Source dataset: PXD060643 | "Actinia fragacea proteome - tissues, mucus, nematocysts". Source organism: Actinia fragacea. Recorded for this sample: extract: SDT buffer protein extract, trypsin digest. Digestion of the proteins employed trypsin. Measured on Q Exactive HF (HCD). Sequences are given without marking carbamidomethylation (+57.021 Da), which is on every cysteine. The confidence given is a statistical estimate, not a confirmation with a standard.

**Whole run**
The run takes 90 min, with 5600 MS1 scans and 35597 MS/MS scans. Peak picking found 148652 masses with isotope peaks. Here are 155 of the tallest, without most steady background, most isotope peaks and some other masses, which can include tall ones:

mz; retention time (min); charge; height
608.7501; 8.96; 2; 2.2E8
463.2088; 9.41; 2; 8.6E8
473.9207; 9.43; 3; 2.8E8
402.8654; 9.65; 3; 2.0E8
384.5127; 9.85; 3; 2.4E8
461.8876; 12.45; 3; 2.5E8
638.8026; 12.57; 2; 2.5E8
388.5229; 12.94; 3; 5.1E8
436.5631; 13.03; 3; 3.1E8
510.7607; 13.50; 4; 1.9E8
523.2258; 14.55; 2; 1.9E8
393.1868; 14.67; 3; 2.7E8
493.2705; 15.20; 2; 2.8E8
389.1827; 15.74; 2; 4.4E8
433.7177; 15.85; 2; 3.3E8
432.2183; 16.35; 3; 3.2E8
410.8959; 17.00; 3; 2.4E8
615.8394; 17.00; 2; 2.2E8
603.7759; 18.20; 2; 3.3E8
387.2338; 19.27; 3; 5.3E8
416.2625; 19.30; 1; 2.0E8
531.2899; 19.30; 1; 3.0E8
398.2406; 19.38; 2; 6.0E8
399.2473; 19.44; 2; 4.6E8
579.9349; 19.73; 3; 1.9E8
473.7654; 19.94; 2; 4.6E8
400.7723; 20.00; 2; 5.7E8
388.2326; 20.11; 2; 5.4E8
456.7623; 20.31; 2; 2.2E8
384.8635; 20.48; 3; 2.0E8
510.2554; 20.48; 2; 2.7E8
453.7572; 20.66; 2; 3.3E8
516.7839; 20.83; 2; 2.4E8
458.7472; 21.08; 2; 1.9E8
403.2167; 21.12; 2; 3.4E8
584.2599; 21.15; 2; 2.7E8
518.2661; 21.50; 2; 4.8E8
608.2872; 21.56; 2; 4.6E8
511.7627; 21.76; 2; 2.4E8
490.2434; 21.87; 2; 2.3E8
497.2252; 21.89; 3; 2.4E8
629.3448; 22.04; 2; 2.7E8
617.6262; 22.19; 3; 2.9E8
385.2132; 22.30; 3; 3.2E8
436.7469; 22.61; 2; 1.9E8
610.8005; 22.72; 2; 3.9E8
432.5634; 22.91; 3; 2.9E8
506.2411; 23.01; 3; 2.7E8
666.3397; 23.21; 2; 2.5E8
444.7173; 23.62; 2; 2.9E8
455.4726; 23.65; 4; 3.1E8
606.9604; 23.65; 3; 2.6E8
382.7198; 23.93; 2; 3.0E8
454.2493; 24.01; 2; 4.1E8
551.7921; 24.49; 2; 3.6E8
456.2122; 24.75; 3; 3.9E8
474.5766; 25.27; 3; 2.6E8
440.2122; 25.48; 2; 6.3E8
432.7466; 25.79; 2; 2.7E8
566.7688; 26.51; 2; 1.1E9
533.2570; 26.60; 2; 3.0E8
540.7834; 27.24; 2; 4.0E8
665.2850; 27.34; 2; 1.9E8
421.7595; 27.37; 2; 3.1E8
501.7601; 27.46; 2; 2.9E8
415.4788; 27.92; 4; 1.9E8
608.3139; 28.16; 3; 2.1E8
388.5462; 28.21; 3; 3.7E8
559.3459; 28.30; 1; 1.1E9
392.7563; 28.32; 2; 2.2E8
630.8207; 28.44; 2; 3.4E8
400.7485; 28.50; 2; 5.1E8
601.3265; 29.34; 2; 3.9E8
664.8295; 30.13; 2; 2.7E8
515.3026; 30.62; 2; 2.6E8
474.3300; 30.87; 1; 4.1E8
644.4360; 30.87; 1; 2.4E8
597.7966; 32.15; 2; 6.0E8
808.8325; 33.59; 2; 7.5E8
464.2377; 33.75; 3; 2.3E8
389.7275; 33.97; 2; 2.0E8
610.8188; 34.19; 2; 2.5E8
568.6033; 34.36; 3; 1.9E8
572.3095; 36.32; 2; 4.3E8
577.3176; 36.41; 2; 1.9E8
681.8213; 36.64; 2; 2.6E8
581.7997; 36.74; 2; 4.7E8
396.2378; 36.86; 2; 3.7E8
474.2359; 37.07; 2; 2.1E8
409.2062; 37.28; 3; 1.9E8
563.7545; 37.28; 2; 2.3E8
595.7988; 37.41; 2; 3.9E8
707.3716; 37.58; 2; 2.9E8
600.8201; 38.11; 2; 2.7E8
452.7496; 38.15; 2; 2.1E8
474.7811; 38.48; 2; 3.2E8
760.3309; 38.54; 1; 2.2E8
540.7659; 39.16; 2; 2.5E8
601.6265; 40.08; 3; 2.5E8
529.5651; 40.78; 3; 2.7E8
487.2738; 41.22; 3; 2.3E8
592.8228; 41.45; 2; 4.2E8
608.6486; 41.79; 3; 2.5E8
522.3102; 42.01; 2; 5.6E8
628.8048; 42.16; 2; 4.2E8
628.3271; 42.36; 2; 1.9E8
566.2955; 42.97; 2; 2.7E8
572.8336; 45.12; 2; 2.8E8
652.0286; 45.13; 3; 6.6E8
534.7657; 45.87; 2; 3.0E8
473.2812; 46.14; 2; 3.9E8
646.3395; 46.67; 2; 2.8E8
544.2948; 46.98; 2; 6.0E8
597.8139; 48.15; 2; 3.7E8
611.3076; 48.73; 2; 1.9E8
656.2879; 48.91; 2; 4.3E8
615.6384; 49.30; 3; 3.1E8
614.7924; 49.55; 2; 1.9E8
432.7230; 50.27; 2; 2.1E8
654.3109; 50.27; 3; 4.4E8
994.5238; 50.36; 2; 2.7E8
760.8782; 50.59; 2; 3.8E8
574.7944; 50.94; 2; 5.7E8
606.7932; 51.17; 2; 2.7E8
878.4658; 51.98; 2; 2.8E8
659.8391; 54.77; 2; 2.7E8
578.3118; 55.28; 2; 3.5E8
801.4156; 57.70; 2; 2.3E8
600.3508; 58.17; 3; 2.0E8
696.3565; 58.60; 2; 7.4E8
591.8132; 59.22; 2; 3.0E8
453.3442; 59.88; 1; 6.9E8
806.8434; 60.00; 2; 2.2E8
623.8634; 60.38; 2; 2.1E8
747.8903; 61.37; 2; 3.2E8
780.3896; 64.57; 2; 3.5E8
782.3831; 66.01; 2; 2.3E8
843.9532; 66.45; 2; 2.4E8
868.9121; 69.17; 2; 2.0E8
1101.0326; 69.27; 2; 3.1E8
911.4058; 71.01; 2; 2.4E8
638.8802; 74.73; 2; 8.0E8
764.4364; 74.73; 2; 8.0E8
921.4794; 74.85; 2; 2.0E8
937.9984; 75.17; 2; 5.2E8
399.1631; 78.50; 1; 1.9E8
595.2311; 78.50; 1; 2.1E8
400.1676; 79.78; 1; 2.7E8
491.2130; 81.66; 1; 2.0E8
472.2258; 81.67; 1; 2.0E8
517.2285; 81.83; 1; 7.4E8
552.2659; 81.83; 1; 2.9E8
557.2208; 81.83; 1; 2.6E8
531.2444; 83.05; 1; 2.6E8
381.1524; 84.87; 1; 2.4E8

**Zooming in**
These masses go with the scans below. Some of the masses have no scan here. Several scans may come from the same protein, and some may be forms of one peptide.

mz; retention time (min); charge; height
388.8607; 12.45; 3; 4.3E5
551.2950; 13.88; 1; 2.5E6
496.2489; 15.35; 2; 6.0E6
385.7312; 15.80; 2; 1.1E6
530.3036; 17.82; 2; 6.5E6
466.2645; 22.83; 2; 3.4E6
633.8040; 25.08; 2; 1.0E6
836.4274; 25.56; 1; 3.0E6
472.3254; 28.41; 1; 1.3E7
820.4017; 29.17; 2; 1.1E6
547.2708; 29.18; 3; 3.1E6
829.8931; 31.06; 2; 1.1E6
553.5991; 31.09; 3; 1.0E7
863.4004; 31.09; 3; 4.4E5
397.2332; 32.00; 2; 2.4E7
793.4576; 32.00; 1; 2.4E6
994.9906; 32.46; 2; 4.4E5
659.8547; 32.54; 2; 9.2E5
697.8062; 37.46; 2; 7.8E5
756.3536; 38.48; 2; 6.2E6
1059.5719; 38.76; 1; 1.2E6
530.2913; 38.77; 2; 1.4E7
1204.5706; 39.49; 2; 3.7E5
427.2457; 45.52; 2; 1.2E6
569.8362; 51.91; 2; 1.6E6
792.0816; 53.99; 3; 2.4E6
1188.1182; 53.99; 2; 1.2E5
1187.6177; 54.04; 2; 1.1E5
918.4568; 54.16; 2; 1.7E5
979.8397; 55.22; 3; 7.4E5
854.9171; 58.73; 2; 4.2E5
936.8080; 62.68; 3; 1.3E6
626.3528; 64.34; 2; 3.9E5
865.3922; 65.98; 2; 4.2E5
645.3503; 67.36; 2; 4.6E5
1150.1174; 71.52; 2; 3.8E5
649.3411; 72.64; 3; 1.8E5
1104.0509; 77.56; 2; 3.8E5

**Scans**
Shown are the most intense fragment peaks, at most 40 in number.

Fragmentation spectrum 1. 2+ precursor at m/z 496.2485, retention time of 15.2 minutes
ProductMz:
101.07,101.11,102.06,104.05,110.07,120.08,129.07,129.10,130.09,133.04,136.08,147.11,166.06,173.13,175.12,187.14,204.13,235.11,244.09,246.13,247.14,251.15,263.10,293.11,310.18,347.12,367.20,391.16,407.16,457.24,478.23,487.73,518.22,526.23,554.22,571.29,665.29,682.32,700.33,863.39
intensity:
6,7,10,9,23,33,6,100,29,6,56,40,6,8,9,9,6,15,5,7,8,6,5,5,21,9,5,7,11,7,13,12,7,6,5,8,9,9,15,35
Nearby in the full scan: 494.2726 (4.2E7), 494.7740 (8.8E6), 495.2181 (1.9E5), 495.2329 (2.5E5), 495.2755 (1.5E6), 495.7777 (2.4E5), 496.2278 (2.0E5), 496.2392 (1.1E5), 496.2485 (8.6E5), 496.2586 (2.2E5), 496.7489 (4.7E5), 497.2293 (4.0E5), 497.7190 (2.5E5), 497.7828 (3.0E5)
Ions assigned:
- 129.10: y1-H2O
- 136.08: Imm-Y
- 147.11: y1
- 863.39: y6
- 120.08: Imm-F
- 130.09: y1-NH3
- 310.18: y2
- 235.11: DF-CO internal
- 700.33: y5
- 487.73: precursor-NH3(2+)
- 407.16: YQD internal
- 682.32: b5
- 665.29: b5-NH3
- 518.22: b4-NH3
- 391.16: QDF internal
- 101.11: a1
- 457.24: y3
- 101.07: Imm-Q
- 554.22: YQDF internal
- 244.09: QD internal
- 263.10: DF internal
Candidate sequences:
1) KYQDFYK (confidence 0.99)
Source protein: acid phosphatase (LOC116298591, A0A6P8I348, Actinia tenebrosa)

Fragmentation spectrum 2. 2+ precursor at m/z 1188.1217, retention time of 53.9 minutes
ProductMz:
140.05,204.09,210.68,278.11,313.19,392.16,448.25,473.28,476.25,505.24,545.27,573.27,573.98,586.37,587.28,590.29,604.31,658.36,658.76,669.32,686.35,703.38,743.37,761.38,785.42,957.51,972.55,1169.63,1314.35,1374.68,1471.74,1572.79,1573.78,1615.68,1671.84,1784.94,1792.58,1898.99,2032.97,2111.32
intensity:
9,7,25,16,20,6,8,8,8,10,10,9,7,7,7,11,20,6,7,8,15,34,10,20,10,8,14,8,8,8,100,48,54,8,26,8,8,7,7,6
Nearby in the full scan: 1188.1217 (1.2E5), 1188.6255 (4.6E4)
Ions assigned:
- 1471.74: y13
- 1573.78: y14 iso1
- 1572.79: y14
- 703.38: b6
- 1671.84: y15
- 313.19: b3
- 278.11: NY internal
- 686.35: b6-NH3
- 972.55: y8
- 590.29: b5
- 505.24: NYNL internal
- 785.42: b7-NH3
- 573.27: b5-NH3
- 476.25: b4
- 473.28: y4
- 1784.94: y16
- 448.25: a4
- 1374.68: y12
- 1898.99: y17
- 586.37: y5
- 392.16: NYN internal
Candidate sequences:
1) VVNYNLVTPGETDEEKLLNAR isolated at M+1 (confidence 0.99)
Source protein: Fimbrin (LOC116306387, A0A6P8J2J9, Actinia tenebrosa)

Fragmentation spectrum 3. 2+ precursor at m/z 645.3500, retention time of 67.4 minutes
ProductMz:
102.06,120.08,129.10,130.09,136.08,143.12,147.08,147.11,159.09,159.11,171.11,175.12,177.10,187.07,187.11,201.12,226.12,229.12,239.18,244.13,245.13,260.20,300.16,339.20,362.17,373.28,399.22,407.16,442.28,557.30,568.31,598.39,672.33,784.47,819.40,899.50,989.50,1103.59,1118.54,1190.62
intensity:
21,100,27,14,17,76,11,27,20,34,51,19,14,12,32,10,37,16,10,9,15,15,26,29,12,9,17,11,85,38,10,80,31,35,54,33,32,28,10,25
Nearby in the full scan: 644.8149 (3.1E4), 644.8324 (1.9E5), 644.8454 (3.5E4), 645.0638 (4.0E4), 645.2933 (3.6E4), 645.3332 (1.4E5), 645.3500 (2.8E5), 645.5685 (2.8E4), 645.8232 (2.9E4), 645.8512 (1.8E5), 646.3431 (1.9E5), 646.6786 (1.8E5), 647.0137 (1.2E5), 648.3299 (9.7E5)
Ions assigned:
- 120.08: Imm-F
- 598.39: y5
- 226.12: b3-H2O
- 784.47: y6
- 159.11: a2
- 899.50: y7
- 187.11: b2
- 339.20: PQI internal
- 1103.59: y9
- 129.10: y1-H2O
- 147.11: y1
- 1190.62: y10
- 159.09: Imm-W
- 260.20: y2
- 130.09: y1-NH3
- 407.16: SGFD internal
- 373.28: y3
- 244.13: b3
Candidate sequences:
1) VSGFDWPQIIK (confidence 0.99)
Source protein: FERM domain-containing protein 5-like (LOC116294208, A0A6P8HMN5, Actinia tenebrosa)

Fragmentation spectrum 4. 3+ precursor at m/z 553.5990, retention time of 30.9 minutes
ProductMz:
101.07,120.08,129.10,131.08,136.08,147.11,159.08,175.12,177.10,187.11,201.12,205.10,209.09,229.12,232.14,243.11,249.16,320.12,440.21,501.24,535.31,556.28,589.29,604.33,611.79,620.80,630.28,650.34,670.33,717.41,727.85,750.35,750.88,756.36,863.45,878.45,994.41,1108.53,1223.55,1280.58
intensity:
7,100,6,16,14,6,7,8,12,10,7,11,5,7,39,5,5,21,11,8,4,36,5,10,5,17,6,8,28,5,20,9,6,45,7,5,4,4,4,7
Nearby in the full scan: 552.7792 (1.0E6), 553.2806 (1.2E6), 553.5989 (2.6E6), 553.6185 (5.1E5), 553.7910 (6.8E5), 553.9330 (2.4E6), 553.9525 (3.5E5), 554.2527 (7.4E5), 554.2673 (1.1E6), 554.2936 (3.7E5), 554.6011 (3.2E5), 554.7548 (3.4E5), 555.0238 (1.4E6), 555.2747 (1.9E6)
Ions assigned:
- 120.08: Imm-F
- 756.36: y14(2+)
- 232.14: y2
- 556.28: y10(2+)
- 670.33: y12(2+)
- 320.12: b3
- 727.85: y13(2+)
- 620.80: y11(2+)
- 177.10: a2
- 205.10: b2
- 175.12: y1
- 501.24: y5
- 229.12: VE internal
- 201.12: VE-CO internal
- 630.28: y6
- 611.79: y11-H2O(2+)
- 1223.55: y11-NH3
Candidate sequences:
1) FGDVEPIRDEGPDGR (confidence 0.99)
Source protein: Uncharacterized protein LOC116305851 isoform X1 (LOC116305851, A0A6P8IWC8, Actinia tenebrosa)

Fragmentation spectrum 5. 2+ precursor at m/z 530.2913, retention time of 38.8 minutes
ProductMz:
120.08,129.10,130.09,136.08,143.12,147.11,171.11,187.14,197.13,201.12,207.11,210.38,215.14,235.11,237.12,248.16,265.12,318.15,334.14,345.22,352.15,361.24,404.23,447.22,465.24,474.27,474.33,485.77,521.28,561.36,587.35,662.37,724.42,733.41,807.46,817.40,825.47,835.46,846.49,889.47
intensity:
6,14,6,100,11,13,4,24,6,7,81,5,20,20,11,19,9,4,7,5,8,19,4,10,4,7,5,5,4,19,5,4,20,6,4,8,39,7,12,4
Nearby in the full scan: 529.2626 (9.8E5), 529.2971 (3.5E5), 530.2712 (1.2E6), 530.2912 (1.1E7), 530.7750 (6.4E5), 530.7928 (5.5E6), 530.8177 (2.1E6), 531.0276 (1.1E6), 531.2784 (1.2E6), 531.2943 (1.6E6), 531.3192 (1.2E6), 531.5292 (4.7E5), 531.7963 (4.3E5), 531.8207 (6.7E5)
Ions assigned:
- 136.08: Imm-Y
- 207.11: a2
- 825.47: y7
- 187.14: LT-CO internal
- 215.14: LT internal
- 724.42: y6
- 235.11: b2
- 561.36: y5
- 361.24: y3
- 248.16: y2
- 129.10: y1-H2O
- 147.11: y1
- 237.12: YT-CO internal
- 265.12: YT internal
- 352.15: TYS internal
- 201.12: SI internal
- 334.14: TYS-H2O internal
- 197.13: LT-H2O internal
- 130.09: y1-NH3
- 474.33: y4
- 485.77: y8-H2O(2+)
- 807.46: y7-H2O
- 318.15: b3-H2O
- 465.24: TYSI internal
- 521.28: precursor-H2O(2+)
- 404.23: y7-H2O(2+)
Candidate sequences:
1) AYTYSILTK (confidence 0.99)
Source protein: Fimbrin (LOC116306387, A0A6P8J2J9, Actinia tenebrosa)

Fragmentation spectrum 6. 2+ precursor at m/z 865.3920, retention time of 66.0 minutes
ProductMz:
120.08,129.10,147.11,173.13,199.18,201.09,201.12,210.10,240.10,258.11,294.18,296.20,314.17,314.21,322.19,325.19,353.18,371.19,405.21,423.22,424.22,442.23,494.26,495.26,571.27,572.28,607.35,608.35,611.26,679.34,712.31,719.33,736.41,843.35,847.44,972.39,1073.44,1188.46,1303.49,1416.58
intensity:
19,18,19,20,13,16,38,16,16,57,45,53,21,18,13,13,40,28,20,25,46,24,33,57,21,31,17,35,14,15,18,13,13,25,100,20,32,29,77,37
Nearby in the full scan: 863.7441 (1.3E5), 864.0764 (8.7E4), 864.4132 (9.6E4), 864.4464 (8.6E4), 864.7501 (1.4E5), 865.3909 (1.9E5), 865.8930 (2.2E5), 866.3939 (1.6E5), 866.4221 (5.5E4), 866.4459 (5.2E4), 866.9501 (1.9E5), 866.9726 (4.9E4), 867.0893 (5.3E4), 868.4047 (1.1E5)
Ions assigned:
- 1303.49: y10
- 296.20: b3-H2O
- 201.12: b2
- 1416.58: y11
- 1073.44: y8
- 1188.46: y9
- 843.35: y6
- 972.39: y7
- 173.13: a2
- 120.08: Imm-F
- 314.21: b3
- 712.31: y5
- 611.26: y4
- 322.19: y2
Candidate sequences:
1) ISLLDDTEMTCEFR (confidence 0.99)
Source protein: FERM domain-containing protein 5-like (LOC116294208, A0A6P8HMN5, Actinia tenebrosa)

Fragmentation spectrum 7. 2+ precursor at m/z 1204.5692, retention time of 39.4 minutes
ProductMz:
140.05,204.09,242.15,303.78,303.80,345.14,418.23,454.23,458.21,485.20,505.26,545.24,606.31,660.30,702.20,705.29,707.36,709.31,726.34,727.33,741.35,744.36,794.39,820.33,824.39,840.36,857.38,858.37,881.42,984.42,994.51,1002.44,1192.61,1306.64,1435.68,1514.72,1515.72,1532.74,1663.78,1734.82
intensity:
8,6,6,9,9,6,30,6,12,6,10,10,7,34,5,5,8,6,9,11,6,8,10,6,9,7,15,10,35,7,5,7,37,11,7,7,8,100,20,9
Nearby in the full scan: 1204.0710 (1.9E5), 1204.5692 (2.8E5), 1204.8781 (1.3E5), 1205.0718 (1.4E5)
Ions assigned:
- 1532.74: y15
- 1192.61: y12
- 881.42: y9
- 418.23: y4
- 1663.78: y16
- 857.38: b9-H2O
- 727.33: b8-NH3
- 1306.64: y13
- 505.26: y5
- 794.39: y8
- 858.37: b9-NH3
- 1734.82: y17
- 726.34: b8-H2O
- 707.36: y7
- 1515.72: y15-NH3
- 744.36: b8
- 1435.68: y14
- 606.31: y6
- 1514.72: y15-H2O
- 345.14: TEN internal
- 242.15: b3
- 454.23: b5-H2O
- 994.51: y10
Candidate sequences:
1) GIATENSAMPENPTISSTTSPSSK isolated at M+1 (confidence 0.99)
Source protein: Clathrin interactor 1-like isoform X1 (LOC116292210, A0A6P8HFZ9, Actinia tenebrosa)

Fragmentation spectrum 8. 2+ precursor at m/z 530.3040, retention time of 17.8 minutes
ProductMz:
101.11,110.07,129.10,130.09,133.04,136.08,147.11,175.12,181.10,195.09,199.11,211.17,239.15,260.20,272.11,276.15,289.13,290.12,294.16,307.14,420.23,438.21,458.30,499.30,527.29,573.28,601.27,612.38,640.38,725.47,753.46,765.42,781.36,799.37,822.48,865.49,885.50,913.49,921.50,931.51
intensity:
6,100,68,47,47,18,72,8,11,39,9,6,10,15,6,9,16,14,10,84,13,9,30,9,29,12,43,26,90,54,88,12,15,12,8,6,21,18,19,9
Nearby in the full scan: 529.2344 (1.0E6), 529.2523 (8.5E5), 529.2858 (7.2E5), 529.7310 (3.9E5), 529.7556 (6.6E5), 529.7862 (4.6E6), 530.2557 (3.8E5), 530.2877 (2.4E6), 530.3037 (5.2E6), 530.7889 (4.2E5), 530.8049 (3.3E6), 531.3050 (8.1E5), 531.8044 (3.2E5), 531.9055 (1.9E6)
Ions assigned:
- 640.38: b6
- 753.46: b7
- 307.14: y2
- 147.11: y1
- 129.10: y1-H2O
- 725.47: a7
- 130.09: y1-NH3
- 133.04: Imm-C(cam)
- 527.29: b5
- 612.38: a6
- 885.50: a8
- 913.49: b8
- 289.13: y2-H2O
- 290.12: y2-NH3
- 420.23: y3
- 239.15: b2-NH3
- 499.30: a5
- 101.11: Imm-K
Candidate sequences:
1) VRDGVLLCK (confidence 0.99)
Source protein: Fimbrin (LOC116306387, A0A6P8J2J9, Actinia tenebrosa)
Further peaks fit a co-eluting peptide: HGVSGYPTLK (2+, m/z 529.79): b2 195.09, y2 260.20, b3 294.16, b5 438.21, y4 458.30, b6 601.27, y7 765.42, b8 799.37, y9 921.50

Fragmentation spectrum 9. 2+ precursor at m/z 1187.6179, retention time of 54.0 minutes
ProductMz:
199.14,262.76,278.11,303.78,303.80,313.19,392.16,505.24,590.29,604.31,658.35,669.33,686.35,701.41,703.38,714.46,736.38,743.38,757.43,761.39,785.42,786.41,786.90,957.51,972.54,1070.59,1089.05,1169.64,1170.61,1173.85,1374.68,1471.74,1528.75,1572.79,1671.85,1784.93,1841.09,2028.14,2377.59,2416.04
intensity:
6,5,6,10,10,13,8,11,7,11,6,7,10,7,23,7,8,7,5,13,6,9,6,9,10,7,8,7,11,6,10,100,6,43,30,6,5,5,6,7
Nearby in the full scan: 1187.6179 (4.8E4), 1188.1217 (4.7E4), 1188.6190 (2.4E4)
Ions assigned:
- 1471.74: y13
- 1572.79: y14
- 1671.85: y15
- 703.38: b6
- 313.19: b3
- 505.24: NYNL internal
- 1170.61: y10-H2O
- 972.54: y8
- 686.35: b6-NH3
- 1374.68: y12
- 736.38: y13(2+)
- 392.16: NYN internal
- 714.46: y6
- 590.29: b5
- 1784.93: y16
- 278.11: NY internal
- 199.14: b2
- 785.42: b7-NH3
- 786.90: y14(2+)
Candidate sequences:
1) VVNYNLVTPGETDEEKLLNAR (confidence 0.90)
Source protein: Fimbrin (LOC116306387, A0A6P8J2J9, Actinia tenebrosa)

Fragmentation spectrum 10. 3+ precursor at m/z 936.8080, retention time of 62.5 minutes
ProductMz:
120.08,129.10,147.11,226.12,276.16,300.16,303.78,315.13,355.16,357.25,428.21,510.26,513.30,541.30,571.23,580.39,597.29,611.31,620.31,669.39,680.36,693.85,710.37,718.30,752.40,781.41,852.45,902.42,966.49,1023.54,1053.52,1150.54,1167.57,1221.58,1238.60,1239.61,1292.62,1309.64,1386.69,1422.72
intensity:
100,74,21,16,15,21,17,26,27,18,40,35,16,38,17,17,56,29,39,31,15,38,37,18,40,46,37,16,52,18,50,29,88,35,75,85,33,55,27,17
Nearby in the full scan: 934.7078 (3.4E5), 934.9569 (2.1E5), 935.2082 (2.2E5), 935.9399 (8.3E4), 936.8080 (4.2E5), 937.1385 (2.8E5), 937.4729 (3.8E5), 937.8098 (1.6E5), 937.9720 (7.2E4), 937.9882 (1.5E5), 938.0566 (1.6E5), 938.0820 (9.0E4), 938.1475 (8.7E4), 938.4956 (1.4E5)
Ions assigned:
- 120.08: Imm-F
- 1167.57: y11
- 1239.61: b11
- 1238.60: y12
- 129.10: y1-H2O
- 597.29: y5
- 1309.64: y13
- 966.49: y9
- 1053.52: y10
- 781.41: y7
- 428.21: b4
- 620.31: b11(2+)
- 541.30: b5
- 693.85: b12(2+)
- 852.45: y8
- 710.37: y6
- 510.26: y4
- 1221.58: y12-NH3
- 1292.62: y13-NH3
- 669.39: b6
- 611.31: b11-H2O(2+)
- 1150.54: y11-NH3
- 1386.69: b12
- 355.16: PQE internal
- 315.13: GEQ internal
- 300.16: b3
- 147.11: y1
- 718.30: PQESEF internal
- 1023.54: b9
- 571.23: PQESE internal
- 1422.72: y14
- 226.12: PQ internal
- 513.30: a5
- 276.16: y2
Candidate sequences:
1) LGEQLKPQESEFLAANSNAALSSFEK (confidence 0.99)
Source protein: Protein LZIC-like (LOC116291430, A0A6P8HHN3, Actinia tenebrosa)

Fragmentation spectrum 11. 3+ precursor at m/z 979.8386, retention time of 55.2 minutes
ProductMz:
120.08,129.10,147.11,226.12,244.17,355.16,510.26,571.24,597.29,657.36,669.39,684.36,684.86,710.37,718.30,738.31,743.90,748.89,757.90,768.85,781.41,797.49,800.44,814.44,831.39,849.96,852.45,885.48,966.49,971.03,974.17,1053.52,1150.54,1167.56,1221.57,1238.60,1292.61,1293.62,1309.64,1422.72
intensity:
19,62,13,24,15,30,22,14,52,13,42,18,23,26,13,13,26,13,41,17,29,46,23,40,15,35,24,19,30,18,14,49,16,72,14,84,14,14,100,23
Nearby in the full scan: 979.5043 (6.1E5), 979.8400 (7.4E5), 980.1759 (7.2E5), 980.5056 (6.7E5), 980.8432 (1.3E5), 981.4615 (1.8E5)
Ions assigned:
- 1309.64: y13
- 1238.60: y12
- 1167.56: y11
- 129.10: y1-H2O
- 597.29: y5
- 1053.52: y10
- 797.49: b7
- 669.39: b6
- 757.90: b13(2+)
- 814.44: b14(2+)
- 849.96: b15(2+)
- 355.16: PQE internal
- 966.49: y9
- 781.41: y7
- 710.37: y6
- 852.45: y8
- 226.12: PQ internal
- 1422.72: y14
- 684.86: b12(2+) iso1
- 510.26: y4
- 120.08: Imm-F
- 885.48: b16(2+)
- 684.36: b12(2+)
- 1150.54: y11-NH3
- 1221.57: y12-NH3
- 571.24: PQESE internal
- 1293.62: y13-NH3 iso1
- 1292.61: y13-NH3
- 748.89: b13-H2O(2+)
- 718.30: PQESEF internal
- 147.11: y1
Candidate sequences:
1) KLGEQLKPQESEFLAANSNAALSSFEK isolated at M+1 (confidence 0.99)
Source protein: Protein LZIC-like (LOC116291430, A0A6P8HHN3, Actinia tenebrosa)

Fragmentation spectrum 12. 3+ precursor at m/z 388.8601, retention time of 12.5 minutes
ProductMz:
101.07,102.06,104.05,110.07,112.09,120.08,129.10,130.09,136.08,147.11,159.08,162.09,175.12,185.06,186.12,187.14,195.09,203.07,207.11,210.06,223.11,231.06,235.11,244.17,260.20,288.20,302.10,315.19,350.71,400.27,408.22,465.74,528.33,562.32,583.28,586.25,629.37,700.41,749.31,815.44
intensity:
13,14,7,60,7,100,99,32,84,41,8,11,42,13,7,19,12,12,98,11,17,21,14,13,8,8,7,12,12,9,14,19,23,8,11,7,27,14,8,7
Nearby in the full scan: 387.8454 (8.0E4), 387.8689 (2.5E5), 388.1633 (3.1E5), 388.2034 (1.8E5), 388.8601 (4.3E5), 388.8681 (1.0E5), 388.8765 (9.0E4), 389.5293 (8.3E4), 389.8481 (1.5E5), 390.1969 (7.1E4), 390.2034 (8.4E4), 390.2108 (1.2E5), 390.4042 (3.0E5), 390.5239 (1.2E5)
Ions assigned:
- 120.08: Imm-F
- 129.10: y1-H2O
- 207.11: a2
- 147.11: y1
- 130.09: y1-NH3
- 629.37: y5
- 528.33: y4
- 231.06: DD internal
- 465.74: y8(2+)
- 700.41: y6
- 235.11: b2
- 408.22: y7(2+)
- 244.17: y2
- 101.07: Imm-Q
- 350.71: y6(2+)
- 203.07: DD-CO internal
- 315.19: y5(2+)
- 400.27: y3
- 815.44: y7
- 112.09: Imm-R-NH3
- 302.10: DDA internal
Candidate sequences:
1) SFDDATQRPK (confidence 0.99)
Source protein: Trichohyalin-like isoform X1 (LOC116299023, A0A6P8IDH8, Actinia tenebrosa)

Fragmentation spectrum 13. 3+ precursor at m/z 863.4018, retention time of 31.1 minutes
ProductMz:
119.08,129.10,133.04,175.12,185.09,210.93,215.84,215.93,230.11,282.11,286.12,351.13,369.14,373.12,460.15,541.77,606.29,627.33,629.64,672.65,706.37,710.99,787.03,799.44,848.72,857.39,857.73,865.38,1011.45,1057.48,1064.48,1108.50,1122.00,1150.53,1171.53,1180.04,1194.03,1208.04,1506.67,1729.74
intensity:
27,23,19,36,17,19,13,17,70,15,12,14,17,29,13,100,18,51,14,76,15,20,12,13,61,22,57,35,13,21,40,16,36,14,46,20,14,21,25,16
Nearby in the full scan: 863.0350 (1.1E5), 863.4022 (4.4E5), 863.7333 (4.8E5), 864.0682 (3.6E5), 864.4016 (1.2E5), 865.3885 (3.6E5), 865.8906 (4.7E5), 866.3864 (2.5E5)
Ions assigned:
- 541.77: y8(2+)
- 230.11: b2
- 857.73: precursor-NH3(3+)
- 1171.53: y18-NH3(2+)
- 175.12: y1
- 1122.00: y17-NH3(2+)
- 1506.67: b12
- 857.39: precursor-H2O(3+)
- 1057.48: y16-NH3(2+)
- 1180.04: y18(2+)
- 606.29: y9(2+)
- 1011.45: b16(2+)
- 787.03: y18(3+)
Candidate sequences:
1) TQVEDENLYREETREEQTYR (confidence 0.90)
Source protein: Fimbrin (LOC116306387, A0A6P8J2J9, Actinia tenebrosa)

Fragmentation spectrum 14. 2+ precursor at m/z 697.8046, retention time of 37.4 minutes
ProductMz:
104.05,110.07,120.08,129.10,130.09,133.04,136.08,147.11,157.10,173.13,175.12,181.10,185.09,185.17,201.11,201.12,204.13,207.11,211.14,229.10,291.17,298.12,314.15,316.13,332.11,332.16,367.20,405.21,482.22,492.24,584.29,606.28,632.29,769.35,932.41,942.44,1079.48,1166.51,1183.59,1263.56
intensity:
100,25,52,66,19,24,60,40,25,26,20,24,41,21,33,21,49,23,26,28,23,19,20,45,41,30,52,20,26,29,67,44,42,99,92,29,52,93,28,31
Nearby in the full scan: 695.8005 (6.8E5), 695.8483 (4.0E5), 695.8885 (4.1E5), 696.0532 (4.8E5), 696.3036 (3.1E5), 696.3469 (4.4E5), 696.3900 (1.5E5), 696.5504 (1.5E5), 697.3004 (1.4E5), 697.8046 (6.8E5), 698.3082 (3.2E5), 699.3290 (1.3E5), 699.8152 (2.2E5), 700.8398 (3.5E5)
Ions assigned: none
Candidate sequences: none found

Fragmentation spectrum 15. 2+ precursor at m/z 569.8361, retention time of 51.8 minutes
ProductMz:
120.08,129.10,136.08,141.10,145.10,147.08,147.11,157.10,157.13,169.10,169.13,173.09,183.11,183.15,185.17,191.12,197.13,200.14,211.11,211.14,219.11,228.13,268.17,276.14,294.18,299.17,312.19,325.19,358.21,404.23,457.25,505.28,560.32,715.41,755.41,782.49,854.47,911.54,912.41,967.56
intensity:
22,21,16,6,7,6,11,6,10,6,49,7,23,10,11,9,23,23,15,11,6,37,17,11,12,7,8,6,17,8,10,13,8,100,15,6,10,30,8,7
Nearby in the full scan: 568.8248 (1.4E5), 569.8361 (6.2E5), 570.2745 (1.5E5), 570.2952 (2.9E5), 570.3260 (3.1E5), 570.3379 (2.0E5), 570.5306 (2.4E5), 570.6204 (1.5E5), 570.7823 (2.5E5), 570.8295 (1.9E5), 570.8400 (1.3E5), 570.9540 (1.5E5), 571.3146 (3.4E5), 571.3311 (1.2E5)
Ions assigned:
- 715.41: y6
- 169.13: PV-CO internal
- 228.13: b2
- 911.54: y8
- 200.14: a2
- 197.13: PV internal
- 129.10: y1-H2O
- 358.21: y6(2+)
- 211.11: b2-NH3
- 505.28: y4
- 294.18: PVP internal
- 147.11: y1
- 211.14: PL internal
- 183.15: PL-CO internal
- 312.19: PLT internal
- 404.23: y3
- 325.19: b3
Candidate sequences:
1) LNPVPLTWAK (confidence 0.99)
Source protein: Mucin-5AC-like (LOC116289460, A0A6P8H780, Actinia tenebrosa)

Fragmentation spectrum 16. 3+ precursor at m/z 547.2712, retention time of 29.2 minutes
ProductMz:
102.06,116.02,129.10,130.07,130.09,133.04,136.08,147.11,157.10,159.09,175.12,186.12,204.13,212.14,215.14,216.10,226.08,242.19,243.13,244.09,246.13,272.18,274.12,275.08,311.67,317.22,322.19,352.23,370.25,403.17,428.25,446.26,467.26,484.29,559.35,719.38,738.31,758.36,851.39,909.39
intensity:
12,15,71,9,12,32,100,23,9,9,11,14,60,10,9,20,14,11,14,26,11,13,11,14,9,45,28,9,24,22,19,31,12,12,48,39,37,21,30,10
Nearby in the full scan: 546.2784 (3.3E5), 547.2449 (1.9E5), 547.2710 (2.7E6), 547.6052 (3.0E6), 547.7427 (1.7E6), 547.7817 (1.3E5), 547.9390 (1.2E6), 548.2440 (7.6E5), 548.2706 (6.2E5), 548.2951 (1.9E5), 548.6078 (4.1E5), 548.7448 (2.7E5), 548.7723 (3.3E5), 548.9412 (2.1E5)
Ions assigned:
- 136.08: Imm-Y
- 129.10: y1-H2O
- 204.13: y2
- 559.35: y5
- 317.22: y3
- 719.38: y6
- 133.04: Imm-C(cam)
- 446.26: y4
- 370.25: b3
- 147.11: y1
- 403.17: CLE internal
- 758.36: b6
- 428.25: y4-H2O
- 186.12: y2-H2O
- 243.13: LE internal
- 275.08: NC internal
- 484.29: b4
- 102.06: Imm-E
- 130.09: y1-NH3
- 467.26: b4-NH3
- 242.19: b2
- 274.12: CL internal
- 246.13: CL-CO internal
- 215.14: LE-CO internal
- 352.23: b3-H2O
Candidate sequences:
1) KIQNCNYCLELGK (confidence 0.99)
Source protein: Fimbrin (LOC116306387, A0A6P8J2J9, Actinia tenebrosa)

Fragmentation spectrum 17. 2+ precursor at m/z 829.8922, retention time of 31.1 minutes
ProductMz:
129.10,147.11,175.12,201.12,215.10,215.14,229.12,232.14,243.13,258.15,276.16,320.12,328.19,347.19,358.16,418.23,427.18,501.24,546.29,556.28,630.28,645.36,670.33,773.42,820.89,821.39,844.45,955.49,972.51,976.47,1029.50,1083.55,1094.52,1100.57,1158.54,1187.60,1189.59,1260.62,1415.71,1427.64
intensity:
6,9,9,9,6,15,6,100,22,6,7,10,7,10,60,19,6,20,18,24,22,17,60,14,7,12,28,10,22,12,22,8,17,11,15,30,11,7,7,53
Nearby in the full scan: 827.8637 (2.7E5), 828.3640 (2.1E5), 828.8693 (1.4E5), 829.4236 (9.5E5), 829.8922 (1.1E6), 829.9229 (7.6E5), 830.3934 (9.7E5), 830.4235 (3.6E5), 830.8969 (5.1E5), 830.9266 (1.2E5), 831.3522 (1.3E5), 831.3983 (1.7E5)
Same neutral mass as scan 4, at another charge and at about the same time. The peaks in common include that scan's b3, y1, y2, y5, y6, y10(2+) and y12(2+).
Ions assigned:
- 232.14: y2
- 670.33: y12(2+)
- 1427.64: b13
- 556.28: y10(2+)
- 1029.50: b9
- 630.28: y6
- 501.24: y5
- 1094.52: y10-NH3
- 1158.54: b10
- 821.39: precursor-NH3(2+)
- 320.12: b3
- 175.12: y1
- 201.12: VE-CO internal
- 820.89: precursor-H2O(2+)
- 229.12: VE internal
- 215.10: DV internal
Candidate sequences:
1) FGDVEPIRDEGPDGR (confidence 0.90)
Source protein: Uncharacterized protein LOC116305851 isoform X1 (LOC116305851, A0A6P8IWC8, Actinia tenebrosa)

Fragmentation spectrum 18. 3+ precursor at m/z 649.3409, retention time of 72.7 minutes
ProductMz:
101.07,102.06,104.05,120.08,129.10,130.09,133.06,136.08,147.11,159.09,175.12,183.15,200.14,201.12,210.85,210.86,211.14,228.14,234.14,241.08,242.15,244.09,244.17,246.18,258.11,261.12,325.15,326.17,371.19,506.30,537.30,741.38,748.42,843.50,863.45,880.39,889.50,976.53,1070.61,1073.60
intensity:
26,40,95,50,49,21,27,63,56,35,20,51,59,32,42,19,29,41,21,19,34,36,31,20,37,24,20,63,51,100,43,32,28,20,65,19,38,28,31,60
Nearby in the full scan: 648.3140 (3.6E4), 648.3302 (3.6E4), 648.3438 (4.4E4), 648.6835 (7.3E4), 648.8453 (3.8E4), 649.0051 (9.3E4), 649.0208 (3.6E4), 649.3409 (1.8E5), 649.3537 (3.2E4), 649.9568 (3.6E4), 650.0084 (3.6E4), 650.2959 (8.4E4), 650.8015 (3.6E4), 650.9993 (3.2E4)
Ions assigned:
- 506.30: y4
- 104.05: Imm-M
- 863.45: y7
- 326.17: PLD internal
- 136.08: Imm-Y
- 1073.60: y9
- 147.11: y1
- 183.15: PL-CO internal
- 371.19: b3
- 129.10: y1-H2O
- 537.30: y9(2+)
- 102.06: Imm-E
- 258.11: QE internal
- 242.15: b2
- 741.38: b6
- 211.14: PL internal
- 748.42: y6
- 976.53: y8
- 101.07: Imm-Q
- 261.12: PY internal
- 130.09: y1-NH3
- 246.18: y2
Candidate sequences:
1) LQELQEMPLDLEPYVK isolated at M+1 (confidence 0.99)
Source protein: Biogenesis of lysosome-related organelles complex 1 subunit 7 (LOC116293777, A0A6P8HL35, Actinia tenebrosa)

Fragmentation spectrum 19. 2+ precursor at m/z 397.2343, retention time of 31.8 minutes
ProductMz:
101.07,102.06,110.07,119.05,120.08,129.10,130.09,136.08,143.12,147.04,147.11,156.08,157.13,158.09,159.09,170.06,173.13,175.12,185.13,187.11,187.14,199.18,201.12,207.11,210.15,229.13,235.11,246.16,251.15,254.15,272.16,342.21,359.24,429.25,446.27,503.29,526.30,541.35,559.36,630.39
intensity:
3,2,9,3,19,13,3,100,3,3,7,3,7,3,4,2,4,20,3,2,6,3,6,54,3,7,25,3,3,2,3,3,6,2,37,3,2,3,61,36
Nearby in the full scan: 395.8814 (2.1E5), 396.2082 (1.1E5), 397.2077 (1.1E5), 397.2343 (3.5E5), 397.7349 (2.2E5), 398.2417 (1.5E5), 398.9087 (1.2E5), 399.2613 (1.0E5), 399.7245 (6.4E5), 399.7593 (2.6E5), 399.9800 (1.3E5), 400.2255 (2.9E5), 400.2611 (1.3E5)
Ions assigned:
- 136.08: Imm-Y
- 559.36: y5
- 207.11: a2
- 446.27: y4
- 630.39: y6
- 235.11: b2
- 175.12: y1
- 157.13: AL-CO internal
- 229.13: y2-NH3
- 359.24: y3
- 201.12: LS internal
- 173.13: LS-CO internal
- 158.09: y1-NH3
- 185.13: AL internal
- 246.16: y2
- 342.21: y3-NH3
- 541.35: y5-H2O
- 272.16: ALS internal
- 429.25: y4-NH3
- 254.15: ALS-H2O internal
Candidate sequences:
1) YALSLAR (confidence 0.99)
Source protein: Fimbrin (LOC116306387, A0A6P8J2J9, Actinia tenebrosa)

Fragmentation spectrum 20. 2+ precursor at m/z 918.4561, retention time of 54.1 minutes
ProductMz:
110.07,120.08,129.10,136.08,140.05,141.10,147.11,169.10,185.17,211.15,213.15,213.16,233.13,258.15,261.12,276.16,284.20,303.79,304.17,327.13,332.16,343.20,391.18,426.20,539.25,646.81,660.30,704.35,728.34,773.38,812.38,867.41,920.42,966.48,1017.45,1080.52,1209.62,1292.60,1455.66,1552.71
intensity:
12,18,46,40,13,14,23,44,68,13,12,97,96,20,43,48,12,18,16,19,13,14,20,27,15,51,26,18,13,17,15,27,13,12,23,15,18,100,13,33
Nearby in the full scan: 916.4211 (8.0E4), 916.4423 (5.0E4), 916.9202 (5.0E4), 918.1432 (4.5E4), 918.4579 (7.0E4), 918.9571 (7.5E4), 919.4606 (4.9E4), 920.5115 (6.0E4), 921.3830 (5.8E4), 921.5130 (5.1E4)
Ions assigned:
- 1292.60: y11
- 213.16: b2
- 233.13: PY-CO internal
- 185.17: a2
- 646.81: y11(2+)
- 276.16: y2
- 129.10: y1-H2O
- 169.10: AP internal
- 261.12: PY internal
- 136.08: Imm-Y
- 1552.71: y13
- 867.41: y7
- 426.20: PDNV internal
- 660.30: PDNVYA internal
- 147.11: y1
- 258.15: y2-H2O
- 391.18: y3
- 327.13: PDN internal
- 704.35: y6
- 1080.52: y9
- 812.38: y14(2+)
- 141.10: AP-CO internal
- 1455.66: y12
- 728.34: y12(2+)
- 332.16: APY internal
- 966.48: y8
- 284.20: b3
Candidate sequences:
1) IVAPYPDNVYAIEDEK (confidence 0.99)
Source protein: Uncharacterized protein LOC116305851 isoform X1 (LOC116305851, A0A6P8IWC8, Actinia tenebrosa)

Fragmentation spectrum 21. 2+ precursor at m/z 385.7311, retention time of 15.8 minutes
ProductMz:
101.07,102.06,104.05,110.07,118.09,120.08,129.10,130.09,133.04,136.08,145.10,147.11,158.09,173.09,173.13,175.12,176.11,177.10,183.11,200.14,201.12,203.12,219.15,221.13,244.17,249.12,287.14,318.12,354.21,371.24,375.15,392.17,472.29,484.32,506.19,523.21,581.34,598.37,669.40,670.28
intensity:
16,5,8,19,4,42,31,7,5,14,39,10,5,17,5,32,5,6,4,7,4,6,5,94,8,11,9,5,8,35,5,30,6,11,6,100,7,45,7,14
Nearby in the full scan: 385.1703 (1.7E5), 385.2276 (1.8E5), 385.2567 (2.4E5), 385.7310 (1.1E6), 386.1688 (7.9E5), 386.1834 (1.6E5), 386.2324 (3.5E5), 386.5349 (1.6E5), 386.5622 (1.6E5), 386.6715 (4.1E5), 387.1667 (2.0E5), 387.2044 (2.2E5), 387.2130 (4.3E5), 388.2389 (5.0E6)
Ions assigned:
- 598.37: y5
- 145.10: a2
- 371.24: y3
- 175.12: y1
- 173.09: b2
- 484.32: y4
- 287.14: b3
- 354.21: y3-NH3
- 669.40: y6
- 581.34: y5-NH3
- 158.09: y1-NH3
Candidate sequences:
1) TANIPVR (confidence 0.99)
Source protein: Bifunctional purine biosynthesis protein ATIC (LOC116304669, A0A6P8ITK9, Actinia tenebrosa)

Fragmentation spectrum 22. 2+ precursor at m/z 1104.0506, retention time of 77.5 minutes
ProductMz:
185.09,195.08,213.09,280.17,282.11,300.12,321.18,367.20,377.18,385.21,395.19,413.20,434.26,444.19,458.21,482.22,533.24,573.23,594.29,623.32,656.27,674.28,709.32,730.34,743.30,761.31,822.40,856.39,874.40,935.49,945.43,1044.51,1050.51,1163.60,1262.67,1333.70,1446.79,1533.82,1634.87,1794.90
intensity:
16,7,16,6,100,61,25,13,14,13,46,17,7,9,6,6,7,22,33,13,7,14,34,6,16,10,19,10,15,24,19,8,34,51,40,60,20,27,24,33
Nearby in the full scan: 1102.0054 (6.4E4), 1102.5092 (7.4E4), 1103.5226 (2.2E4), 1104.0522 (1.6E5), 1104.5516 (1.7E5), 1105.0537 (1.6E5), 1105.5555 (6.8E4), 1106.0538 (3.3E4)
Ions assigned:
- 282.11: b3-H2O
- 300.12: b3
- 1333.70: y12
- 1163.60: y10
- 395.19: b4-H2O
- 1262.67: y11
- 709.32: y6
- 1050.51: y9
- 1794.90: y16
- 594.29: y5
- 1533.82: y14
- 321.18: y3
- 935.49: y8
- 1634.87: y15
- 573.23: b5
- 1446.79: y13
- 822.40: y7
- 945.43: b9
- 413.20: b4
- 743.30: b7-H2O
- 185.09: a2
- 213.09: b2
- 874.40: b8
- 674.28: b6
- 385.21: a4
- 856.39: b8-H2O
- 761.31: b7
- 1044.51: b10
- 195.08: b2-H2O
- 434.26: y4
- 656.27: b6-H2O
- 458.21: PSIC internal
Candidate sequences:
1) DPSICTSLAVIDLIDCISSK (confidence 0.99)
Source protein: Fimbrin (LOC116306387, A0A6P8J2J9, Actinia tenebrosa)

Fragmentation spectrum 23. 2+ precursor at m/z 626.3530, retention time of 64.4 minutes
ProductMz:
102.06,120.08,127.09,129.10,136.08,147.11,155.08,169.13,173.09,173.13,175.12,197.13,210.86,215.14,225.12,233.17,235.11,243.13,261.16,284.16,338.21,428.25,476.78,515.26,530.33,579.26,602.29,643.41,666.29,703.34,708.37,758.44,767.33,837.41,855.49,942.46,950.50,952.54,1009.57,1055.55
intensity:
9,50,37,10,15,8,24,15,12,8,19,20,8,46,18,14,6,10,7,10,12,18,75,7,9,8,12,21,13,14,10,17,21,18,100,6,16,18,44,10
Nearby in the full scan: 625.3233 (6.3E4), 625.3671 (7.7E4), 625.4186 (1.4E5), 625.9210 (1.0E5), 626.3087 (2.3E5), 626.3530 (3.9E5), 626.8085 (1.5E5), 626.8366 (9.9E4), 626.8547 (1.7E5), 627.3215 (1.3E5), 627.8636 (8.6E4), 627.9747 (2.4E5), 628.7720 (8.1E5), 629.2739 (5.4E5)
Ions assigned:
- 855.49: y7
- 476.78: y8(2+)
- 215.14: a2
- 1009.57: y9
- 127.09: GP-CO internal
- 155.08: GP internal
- 643.41: y5
- 175.12: y1
- 225.12: b2-H2O
- 952.54: y8
- 428.25: y7(2+)
- 758.44: y6
- 243.13: b2
- 530.33: y4
- 102.06: a1
Candidate sequences:
1) ELGPPDLELLR (confidence 0.99)
Source protein: X-ray repair cross-complementing protein 5 (LOC116290096, A0A6P8H938, Actinia tenebrosa)

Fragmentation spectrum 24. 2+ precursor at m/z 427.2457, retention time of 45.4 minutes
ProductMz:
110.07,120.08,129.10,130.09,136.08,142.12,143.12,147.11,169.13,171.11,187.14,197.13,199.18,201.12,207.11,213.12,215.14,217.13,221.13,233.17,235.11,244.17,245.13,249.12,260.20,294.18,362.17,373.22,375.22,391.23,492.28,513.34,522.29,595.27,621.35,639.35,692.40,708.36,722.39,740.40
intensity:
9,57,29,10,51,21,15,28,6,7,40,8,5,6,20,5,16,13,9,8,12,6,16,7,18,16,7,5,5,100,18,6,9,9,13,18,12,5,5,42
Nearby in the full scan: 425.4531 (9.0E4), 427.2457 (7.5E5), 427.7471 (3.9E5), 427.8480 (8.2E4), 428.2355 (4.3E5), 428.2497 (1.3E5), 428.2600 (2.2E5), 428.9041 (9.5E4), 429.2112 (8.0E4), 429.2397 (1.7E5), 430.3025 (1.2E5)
Ions assigned:
- 391.23: y3
- 120.08: Imm-F
- 740.40: y6
- 187.14: a2
- 129.10: y1-H2O
- 147.11: y1
- 639.35: y5
- 492.28: y4
- 294.18: y2
- 215.14: b2
- 245.13: PF internal
- 217.13: PF-CO internal
- 130.09: y1-NH3
- 221.13: TF-CO internal
- 197.13: b2-H2O
- 249.12: TF internal
- 722.39: y6-H2O
- 373.22: y3-H2O
Candidate sequences:
1) ITFTPFK (confidence 0.99)
Source protein: Trichohyalin-like isoform X1 (LOC116299023, A0A6P8IDH8, Actinia tenebrosa)

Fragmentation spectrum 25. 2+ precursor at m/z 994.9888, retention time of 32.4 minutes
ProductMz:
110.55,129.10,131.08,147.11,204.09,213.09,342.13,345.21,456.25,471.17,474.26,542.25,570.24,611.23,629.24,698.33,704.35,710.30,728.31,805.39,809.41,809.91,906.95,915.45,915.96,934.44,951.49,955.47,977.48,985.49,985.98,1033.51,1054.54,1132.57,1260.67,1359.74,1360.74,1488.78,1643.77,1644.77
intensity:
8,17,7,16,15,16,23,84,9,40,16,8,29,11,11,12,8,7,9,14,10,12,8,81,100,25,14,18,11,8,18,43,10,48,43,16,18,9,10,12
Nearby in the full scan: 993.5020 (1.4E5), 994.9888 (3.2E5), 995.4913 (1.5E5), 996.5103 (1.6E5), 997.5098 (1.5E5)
Ions assigned: none
Candidate sequences: no reliable match

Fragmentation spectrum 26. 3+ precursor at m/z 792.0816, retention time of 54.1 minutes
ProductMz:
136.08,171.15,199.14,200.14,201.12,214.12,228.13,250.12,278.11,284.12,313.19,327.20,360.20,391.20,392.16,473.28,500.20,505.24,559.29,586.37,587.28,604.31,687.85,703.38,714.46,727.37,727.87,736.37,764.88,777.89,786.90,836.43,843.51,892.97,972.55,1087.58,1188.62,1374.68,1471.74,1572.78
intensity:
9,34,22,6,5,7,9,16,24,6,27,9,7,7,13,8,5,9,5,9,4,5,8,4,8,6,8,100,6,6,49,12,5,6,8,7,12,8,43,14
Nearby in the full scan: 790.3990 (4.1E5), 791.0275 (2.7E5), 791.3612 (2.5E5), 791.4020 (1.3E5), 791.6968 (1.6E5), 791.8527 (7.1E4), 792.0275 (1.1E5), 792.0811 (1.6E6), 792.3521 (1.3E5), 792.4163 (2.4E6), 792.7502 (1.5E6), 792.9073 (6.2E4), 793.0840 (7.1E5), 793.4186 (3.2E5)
The same neutral mass as scan 9, in a different charge state and at about the same time. Recurring here: scan 9's b6, y6, y8, y12, y13, y13(2+), y14 and y14(2+).
Ions assigned:
- 736.37: y13(2+)
- 786.90: y14(2+)
- 1471.74: y13
- 171.15: a2
- 313.19: b3
- 278.11: NY internal
- 199.14: b2
- 250.12: NY-CO internal
- 1572.78: y14
- 392.16: NYN internal
- 836.43: y15(2+)
- 1188.62: y10
- 327.20: NLV internal
- 505.24: NYNL internal
- 228.13: NL internal
- 136.08: Imm-Y
- 586.37: y5
- 972.55: y8
- 473.28: y4
- 687.85: y12(2+)
- 1374.68: y12
- 727.87: y13-NH3(2+)
- 714.46: y6
- 1087.58: y9
- 360.20: y3
- 214.12: VN internal
- 391.20: YNL internal
- 200.14: NL-CO internal
- 727.37: y13-H2O(2+)
- 777.89: y14-H2O(2+)
- 284.12: PGE internal
- 892.97: y16(2+)
- 843.51: y7
- 201.12: VT internal
- 500.20: PGETD internal
- 703.38: b6
Candidate sequences:
1) VVNYNLVTPGETDEEKLLNAR (confidence 0.99)
Source protein: Fimbrin (LOC116306387, A0A6P8J2J9, Actinia tenebrosa)

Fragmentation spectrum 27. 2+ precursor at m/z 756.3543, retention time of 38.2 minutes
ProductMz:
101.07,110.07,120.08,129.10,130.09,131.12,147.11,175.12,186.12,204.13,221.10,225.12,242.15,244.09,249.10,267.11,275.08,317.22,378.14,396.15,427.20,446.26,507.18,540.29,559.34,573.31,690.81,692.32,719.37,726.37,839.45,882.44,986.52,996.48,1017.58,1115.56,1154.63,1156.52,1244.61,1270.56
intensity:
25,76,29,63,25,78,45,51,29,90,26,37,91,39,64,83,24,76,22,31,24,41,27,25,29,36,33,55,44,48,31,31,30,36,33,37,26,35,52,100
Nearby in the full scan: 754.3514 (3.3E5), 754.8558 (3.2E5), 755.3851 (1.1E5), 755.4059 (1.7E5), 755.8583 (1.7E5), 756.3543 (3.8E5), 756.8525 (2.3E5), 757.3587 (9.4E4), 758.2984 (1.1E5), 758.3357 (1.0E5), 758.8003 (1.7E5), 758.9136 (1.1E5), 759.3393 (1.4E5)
Against scan 16, the neutral mass is about 128.10 Da lighter. The peaks in common include that scan's y1, y2, y3, y4, y5 and y6. Shifted by that mass: that scan's b3 to 242.15 (b2 here).
Ions assigned:
- 1270.56: y10
- 242.15: b2
- 204.13: y2
- 317.22: y3
- 129.10: y1-H2O
- 147.11: y1
- 719.37: y6
- 446.26: y4
- 225.12: b2-NH3
- 996.48: y8
- 1156.52: y9
- 690.81: y11-H2O(2+)
- 882.44: y7
- 186.12: y2-H2O
- 559.34: y5
- 130.09: y1-NH3
- 101.07: Imm-Q
- 275.08: NC internal
Candidate sequences:
1) IQNCNYCLELGK (confidence 0.99)
Source protein: Fimbrin (LOC116306387, A0A6P8J2J9, Actinia tenebrosa)

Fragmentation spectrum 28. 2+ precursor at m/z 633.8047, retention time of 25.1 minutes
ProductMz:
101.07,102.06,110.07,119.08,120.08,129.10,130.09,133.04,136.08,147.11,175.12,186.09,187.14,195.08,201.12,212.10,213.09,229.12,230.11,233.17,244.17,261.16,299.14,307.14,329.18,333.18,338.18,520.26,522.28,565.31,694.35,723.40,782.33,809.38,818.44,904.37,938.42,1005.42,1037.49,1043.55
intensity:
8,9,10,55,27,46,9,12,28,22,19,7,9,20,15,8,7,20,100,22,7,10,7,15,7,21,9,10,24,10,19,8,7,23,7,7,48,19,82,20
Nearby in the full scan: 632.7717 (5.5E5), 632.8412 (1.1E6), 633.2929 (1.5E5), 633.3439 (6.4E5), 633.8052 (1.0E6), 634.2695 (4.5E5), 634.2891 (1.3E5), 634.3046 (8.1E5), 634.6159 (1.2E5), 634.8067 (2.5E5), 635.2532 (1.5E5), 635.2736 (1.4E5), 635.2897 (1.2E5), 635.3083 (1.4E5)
Ions assigned:
- 230.11: b2
- 1037.49: y8
- 938.42: y7
- 136.08: Imm-Y
- 809.38: y6
- 229.12: VE internal
- 175.12: y1
- 694.35: y5
- 201.12: VE-CO internal
- 565.31: y4
- 338.18: y2
- 102.06: Imm-E
- 101.07: Imm-Q
- 212.10: b2-H2O
- 213.09: b2-NH3
- 329.18: b3
Candidate sequences:
1) TQVEDENLYR (confidence 0.99)
Source protein: Fimbrin (LOC116306387, A0A6P8J2J9, Actinia tenebrosa)

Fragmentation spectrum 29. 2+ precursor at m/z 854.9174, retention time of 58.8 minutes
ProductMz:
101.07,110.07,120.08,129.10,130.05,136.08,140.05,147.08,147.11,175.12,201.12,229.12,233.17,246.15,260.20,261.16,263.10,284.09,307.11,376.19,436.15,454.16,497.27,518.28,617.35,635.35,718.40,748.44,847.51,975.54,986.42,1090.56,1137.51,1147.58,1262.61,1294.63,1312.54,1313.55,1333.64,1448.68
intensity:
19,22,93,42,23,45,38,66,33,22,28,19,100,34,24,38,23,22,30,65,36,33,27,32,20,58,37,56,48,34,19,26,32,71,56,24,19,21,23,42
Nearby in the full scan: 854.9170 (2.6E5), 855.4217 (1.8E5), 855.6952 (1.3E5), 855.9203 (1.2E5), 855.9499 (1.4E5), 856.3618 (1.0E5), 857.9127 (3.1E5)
Ions assigned:
- 233.17: a2
- 120.08: Imm-F
- 1147.58: y11
- 376.19: b3
- 1262.61: y12
- 129.10: y1-H2O
- 1448.68: y14
- 261.16: b2
- 718.40: y6
- 975.54: y9
- 147.11: y1
- 518.28: y4
- 201.12: SI internal
- 1090.56: y10
- 260.20: y2
- 263.10: FD internal
- 1333.64: y13
- 617.35: y5
- 229.12: VE internal
Candidate sequences:
1) IFDADGN(+0.98)GSITVEELK (confidence 0.99)
Source protein: Calmodulin-like (LOC116305663, A0A6P8IVY9, Actinia tenebrosa)

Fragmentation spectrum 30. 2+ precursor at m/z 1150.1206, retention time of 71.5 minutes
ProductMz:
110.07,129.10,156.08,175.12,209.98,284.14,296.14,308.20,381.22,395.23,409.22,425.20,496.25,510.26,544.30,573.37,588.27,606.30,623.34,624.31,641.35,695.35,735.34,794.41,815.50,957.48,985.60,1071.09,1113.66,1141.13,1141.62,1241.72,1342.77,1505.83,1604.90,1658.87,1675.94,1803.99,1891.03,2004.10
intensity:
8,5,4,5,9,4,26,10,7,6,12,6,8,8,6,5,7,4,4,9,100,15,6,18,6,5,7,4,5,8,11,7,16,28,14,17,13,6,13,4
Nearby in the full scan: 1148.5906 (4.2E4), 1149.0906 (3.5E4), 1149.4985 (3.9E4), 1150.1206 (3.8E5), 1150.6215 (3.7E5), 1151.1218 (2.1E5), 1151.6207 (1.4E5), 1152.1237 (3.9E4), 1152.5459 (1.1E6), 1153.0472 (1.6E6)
Ions assigned:
- 1505.83: y13
- 296.14: b3
- 794.41: b8
- 1342.77: y12
- 695.35: b7
- 1604.90: y14
- 1675.94: y15
- 1891.03: y17
- 409.22: b4
- 1141.62: precursor-NH3(2+)
- 624.31: b6
- 110.07: Imm-H
- 496.25: b5
- 1141.13: precursor-H2O(2+)
- 381.22: a4
- 985.60: y9
- 1241.72: y11
- 1803.99: y16
- 815.50: y7
- 573.37: y5
- 1113.66: y10
- 175.12: y1
- 957.48: b9
- 2004.10: y18
- 1071.09: y19(2+)
- 606.30: b6-H2O
Candidate sequences:
1) TGHLSQAVYTQQAVEILTALR (confidence 0.90)
Source protein: Protein LZIC-like (LOC116291430, A0A6P8HHN3, Actinia tenebrosa)

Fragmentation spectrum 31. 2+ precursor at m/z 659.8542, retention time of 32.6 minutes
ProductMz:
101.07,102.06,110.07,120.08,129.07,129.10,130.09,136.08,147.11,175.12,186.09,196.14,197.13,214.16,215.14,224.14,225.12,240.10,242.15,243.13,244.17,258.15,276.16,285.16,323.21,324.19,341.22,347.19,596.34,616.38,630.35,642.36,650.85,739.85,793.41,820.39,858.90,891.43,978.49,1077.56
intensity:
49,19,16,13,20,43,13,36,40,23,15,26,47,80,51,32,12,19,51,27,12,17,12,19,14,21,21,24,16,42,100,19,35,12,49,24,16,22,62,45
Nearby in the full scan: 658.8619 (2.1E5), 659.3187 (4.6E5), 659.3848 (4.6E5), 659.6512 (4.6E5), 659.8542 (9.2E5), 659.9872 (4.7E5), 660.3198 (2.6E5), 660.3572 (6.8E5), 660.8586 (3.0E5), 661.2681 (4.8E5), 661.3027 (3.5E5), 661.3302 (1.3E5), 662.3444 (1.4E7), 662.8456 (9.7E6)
Ions assigned:
- 630.35: y6
- 214.16: a2
- 978.49: y9
- 242.15: b2
- 101.07: a1
- 793.41: y7
- 1077.56: y10
- 129.10: y1-H2O
- 147.11: y1
- 136.08: Imm-Y
- 650.85: precursor-H2O(2+)
- 224.14: b2-H2O
- 347.19: y3
- 341.22: b3
- 324.19: b3-NH3
- 285.16: VGQ internal
- 102.06: Imm-E
- 258.15: y2-H2O
- 186.09: GQ internal
- 323.21: b3-H2O
- 130.09: y1-NH3
- 276.16: y2
- 225.12: b2-NH3
Candidate sequences:
1) QLVGQYPSVAEK (confidence 0.99)
Source protein: FERM domain-containing protein 5-like (LOC116294208, A0A6P8HMN5, Actinia tenebrosa)

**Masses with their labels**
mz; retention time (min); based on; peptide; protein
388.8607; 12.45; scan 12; SFDDATQRPK; Trichohyalin-like isoform X1 (A0A6P8IDH8)
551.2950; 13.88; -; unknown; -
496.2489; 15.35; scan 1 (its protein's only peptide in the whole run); KYQDFYK; acid phosphatase (A0A6P8I348) (rests on one peptide)
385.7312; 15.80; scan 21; TANIPVR; Bifunctional purine biosynthesis protein ATIC (A0A6P8ITK9)
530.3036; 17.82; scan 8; VRDGVLLCK; Fimbrin (A0A6P8J2J9)
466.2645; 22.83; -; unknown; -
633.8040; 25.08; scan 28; TQVEDENLYR; Fimbrin (A0A6P8J2J9)
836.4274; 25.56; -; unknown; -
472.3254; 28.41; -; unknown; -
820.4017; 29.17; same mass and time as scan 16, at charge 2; KIQNCNYCLELGK; Fimbrin (A0A6P8J2J9)
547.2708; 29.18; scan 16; KIQNCNYCLELGK; Fimbrin (A0A6P8J2J9)
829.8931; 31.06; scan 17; FGDVEPIRDEGPDGR; Uncharacterized protein LOC116305851 isoform X1 (A0A6P8IWC8)
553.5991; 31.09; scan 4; FGDVEPIRDEGPDGR; Uncharacterized protein LOC116305851 isoform X1 (A0A6P8IWC8)
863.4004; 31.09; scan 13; TQVEDENLYREETREEQTYR; Fimbrin (A0A6P8J2J9)
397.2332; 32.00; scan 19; YALSLAR; Fimbrin (A0A6P8J2J9)
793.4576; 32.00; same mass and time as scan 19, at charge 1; YALSLAR; Fimbrin (A0A6P8J2J9)
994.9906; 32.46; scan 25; unknown; -
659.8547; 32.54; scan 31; QLVGQYPSVAEK; FERM domain-containing protein 5-like (A0A6P8HMN5)
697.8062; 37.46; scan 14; unknown; -
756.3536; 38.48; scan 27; IQNCNYCLELGK; Fimbrin (A0A6P8J2J9)
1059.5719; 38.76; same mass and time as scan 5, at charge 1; AYTYSILTK; Fimbrin (A0A6P8J2J9)
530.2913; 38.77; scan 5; AYTYSILTK; Fimbrin (A0A6P8J2J9)
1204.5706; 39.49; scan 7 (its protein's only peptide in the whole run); GIATENSAMPENPTISSTTSPSSK isolated at M+1; Clathrin interactor 1-like isoform X1 (A0A6P8HFZ9) (rests on one peptide)
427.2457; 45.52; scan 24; ITFTPFK; Trichohyalin-like isoform X1 (A0A6P8IDH8)
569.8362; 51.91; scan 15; LNPVPLTWAK; Mucin-5AC-like (A0A6P8H780)
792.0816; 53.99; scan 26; VVNYNLVTPGETDEEKLLNAR; Fimbrin (A0A6P8J2J9)
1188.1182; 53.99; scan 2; VVNYNLVTPGETDEEKLLNAR isolated at M+1; Fimbrin (A0A6P8J2J9)
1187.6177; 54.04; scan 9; VVNYNLVTPGETDEEKLLNAR; Fimbrin (A0A6P8J2J9)
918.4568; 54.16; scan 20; IVAPYPDNVYAIEDEK; Uncharacterized protein LOC116305851 isoform X1 (A0A6P8IWC8)
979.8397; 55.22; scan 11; KLGEQLKPQESEFLAANSNAALSSFEK isolated at M+1; Protein LZIC-like (A0A6P8HHN3)
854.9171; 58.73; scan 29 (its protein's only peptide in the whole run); IFDADGN(+0.98)GSITVEELK; Calmodulin-like (A0A6P8IVY9) (rests on one peptide)
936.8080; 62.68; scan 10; LGEQLKPQESEFLAANSNAALSSFEK; Protein LZIC-like (A0A6P8HHN3)
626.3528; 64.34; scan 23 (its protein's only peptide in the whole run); ELGPPDLELLR; X-ray repair cross-complementing protein 5 (A0A6P8H938) (rests on one peptide)
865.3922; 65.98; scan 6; ISLLDDTEMTCEFR; FERM domain-containing protein 5-like (A0A6P8HMN5)
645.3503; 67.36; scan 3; VSGFDWPQIIK; FERM domain-containing protein 5-like (A0A6P8HMN5)
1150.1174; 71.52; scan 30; TGHLSQAVYTQQAVEILTALR; Protein LZIC-like (A0A6P8HHN3)
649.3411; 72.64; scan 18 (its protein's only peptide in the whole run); LQELQEMPLDLEPYVK isolated at M+1; Biogenesis of lysosome-related organelles complex 1 subunit 7 (A0A6P8HL35) (rests on one peptide)
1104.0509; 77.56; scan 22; DPSICTSLAVIDLIDCISSK; Fimbrin (A0A6P8J2J9)

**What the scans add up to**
- Scans 2, 5, 8, 9, 13, 16, 19, 22, 26, 27 and 28: 9 peptides of Fimbrin (LOC116306387, A0A6P8J2J9, Actinia tenebrosa). These scans cover residues 191-199, 417-436, 493-505, 537-545 and 581-628 of its 676 residues.
- Scans 3, 6 and 31: 3 peptides of FERM domain-containing protein 5-like (LOC116294208, A0A6P8HMN5, Actinia tenebrosa). These scans cover residues 18-31, 179-190 and 235-245 of its 505 residues.
- Scans 4, 17 and 20: 2 peptides of Uncharacterized protein LOC116305851 isoform X1 (LOC116305851, A0A6P8IWC8, Actinia tenebrosa). These scans cover residues 11-26 and 51-65 of its 409 residues.
- Scans 10, 11 and 30: 3 peptides of Protein LZIC-like (LOC116291430, A0A6P8HHN3, Actinia tenebrosa). These scans cover residues 119-166 of its 190 residues.
- Scans 12 and 24: 2 peptides of Trichohyalin-like isoform X1 (LOC116299023, A0A6P8IDH8, Actinia tenebrosa). These scans cover residues 15-21 and 471-480 of its 2208 residues.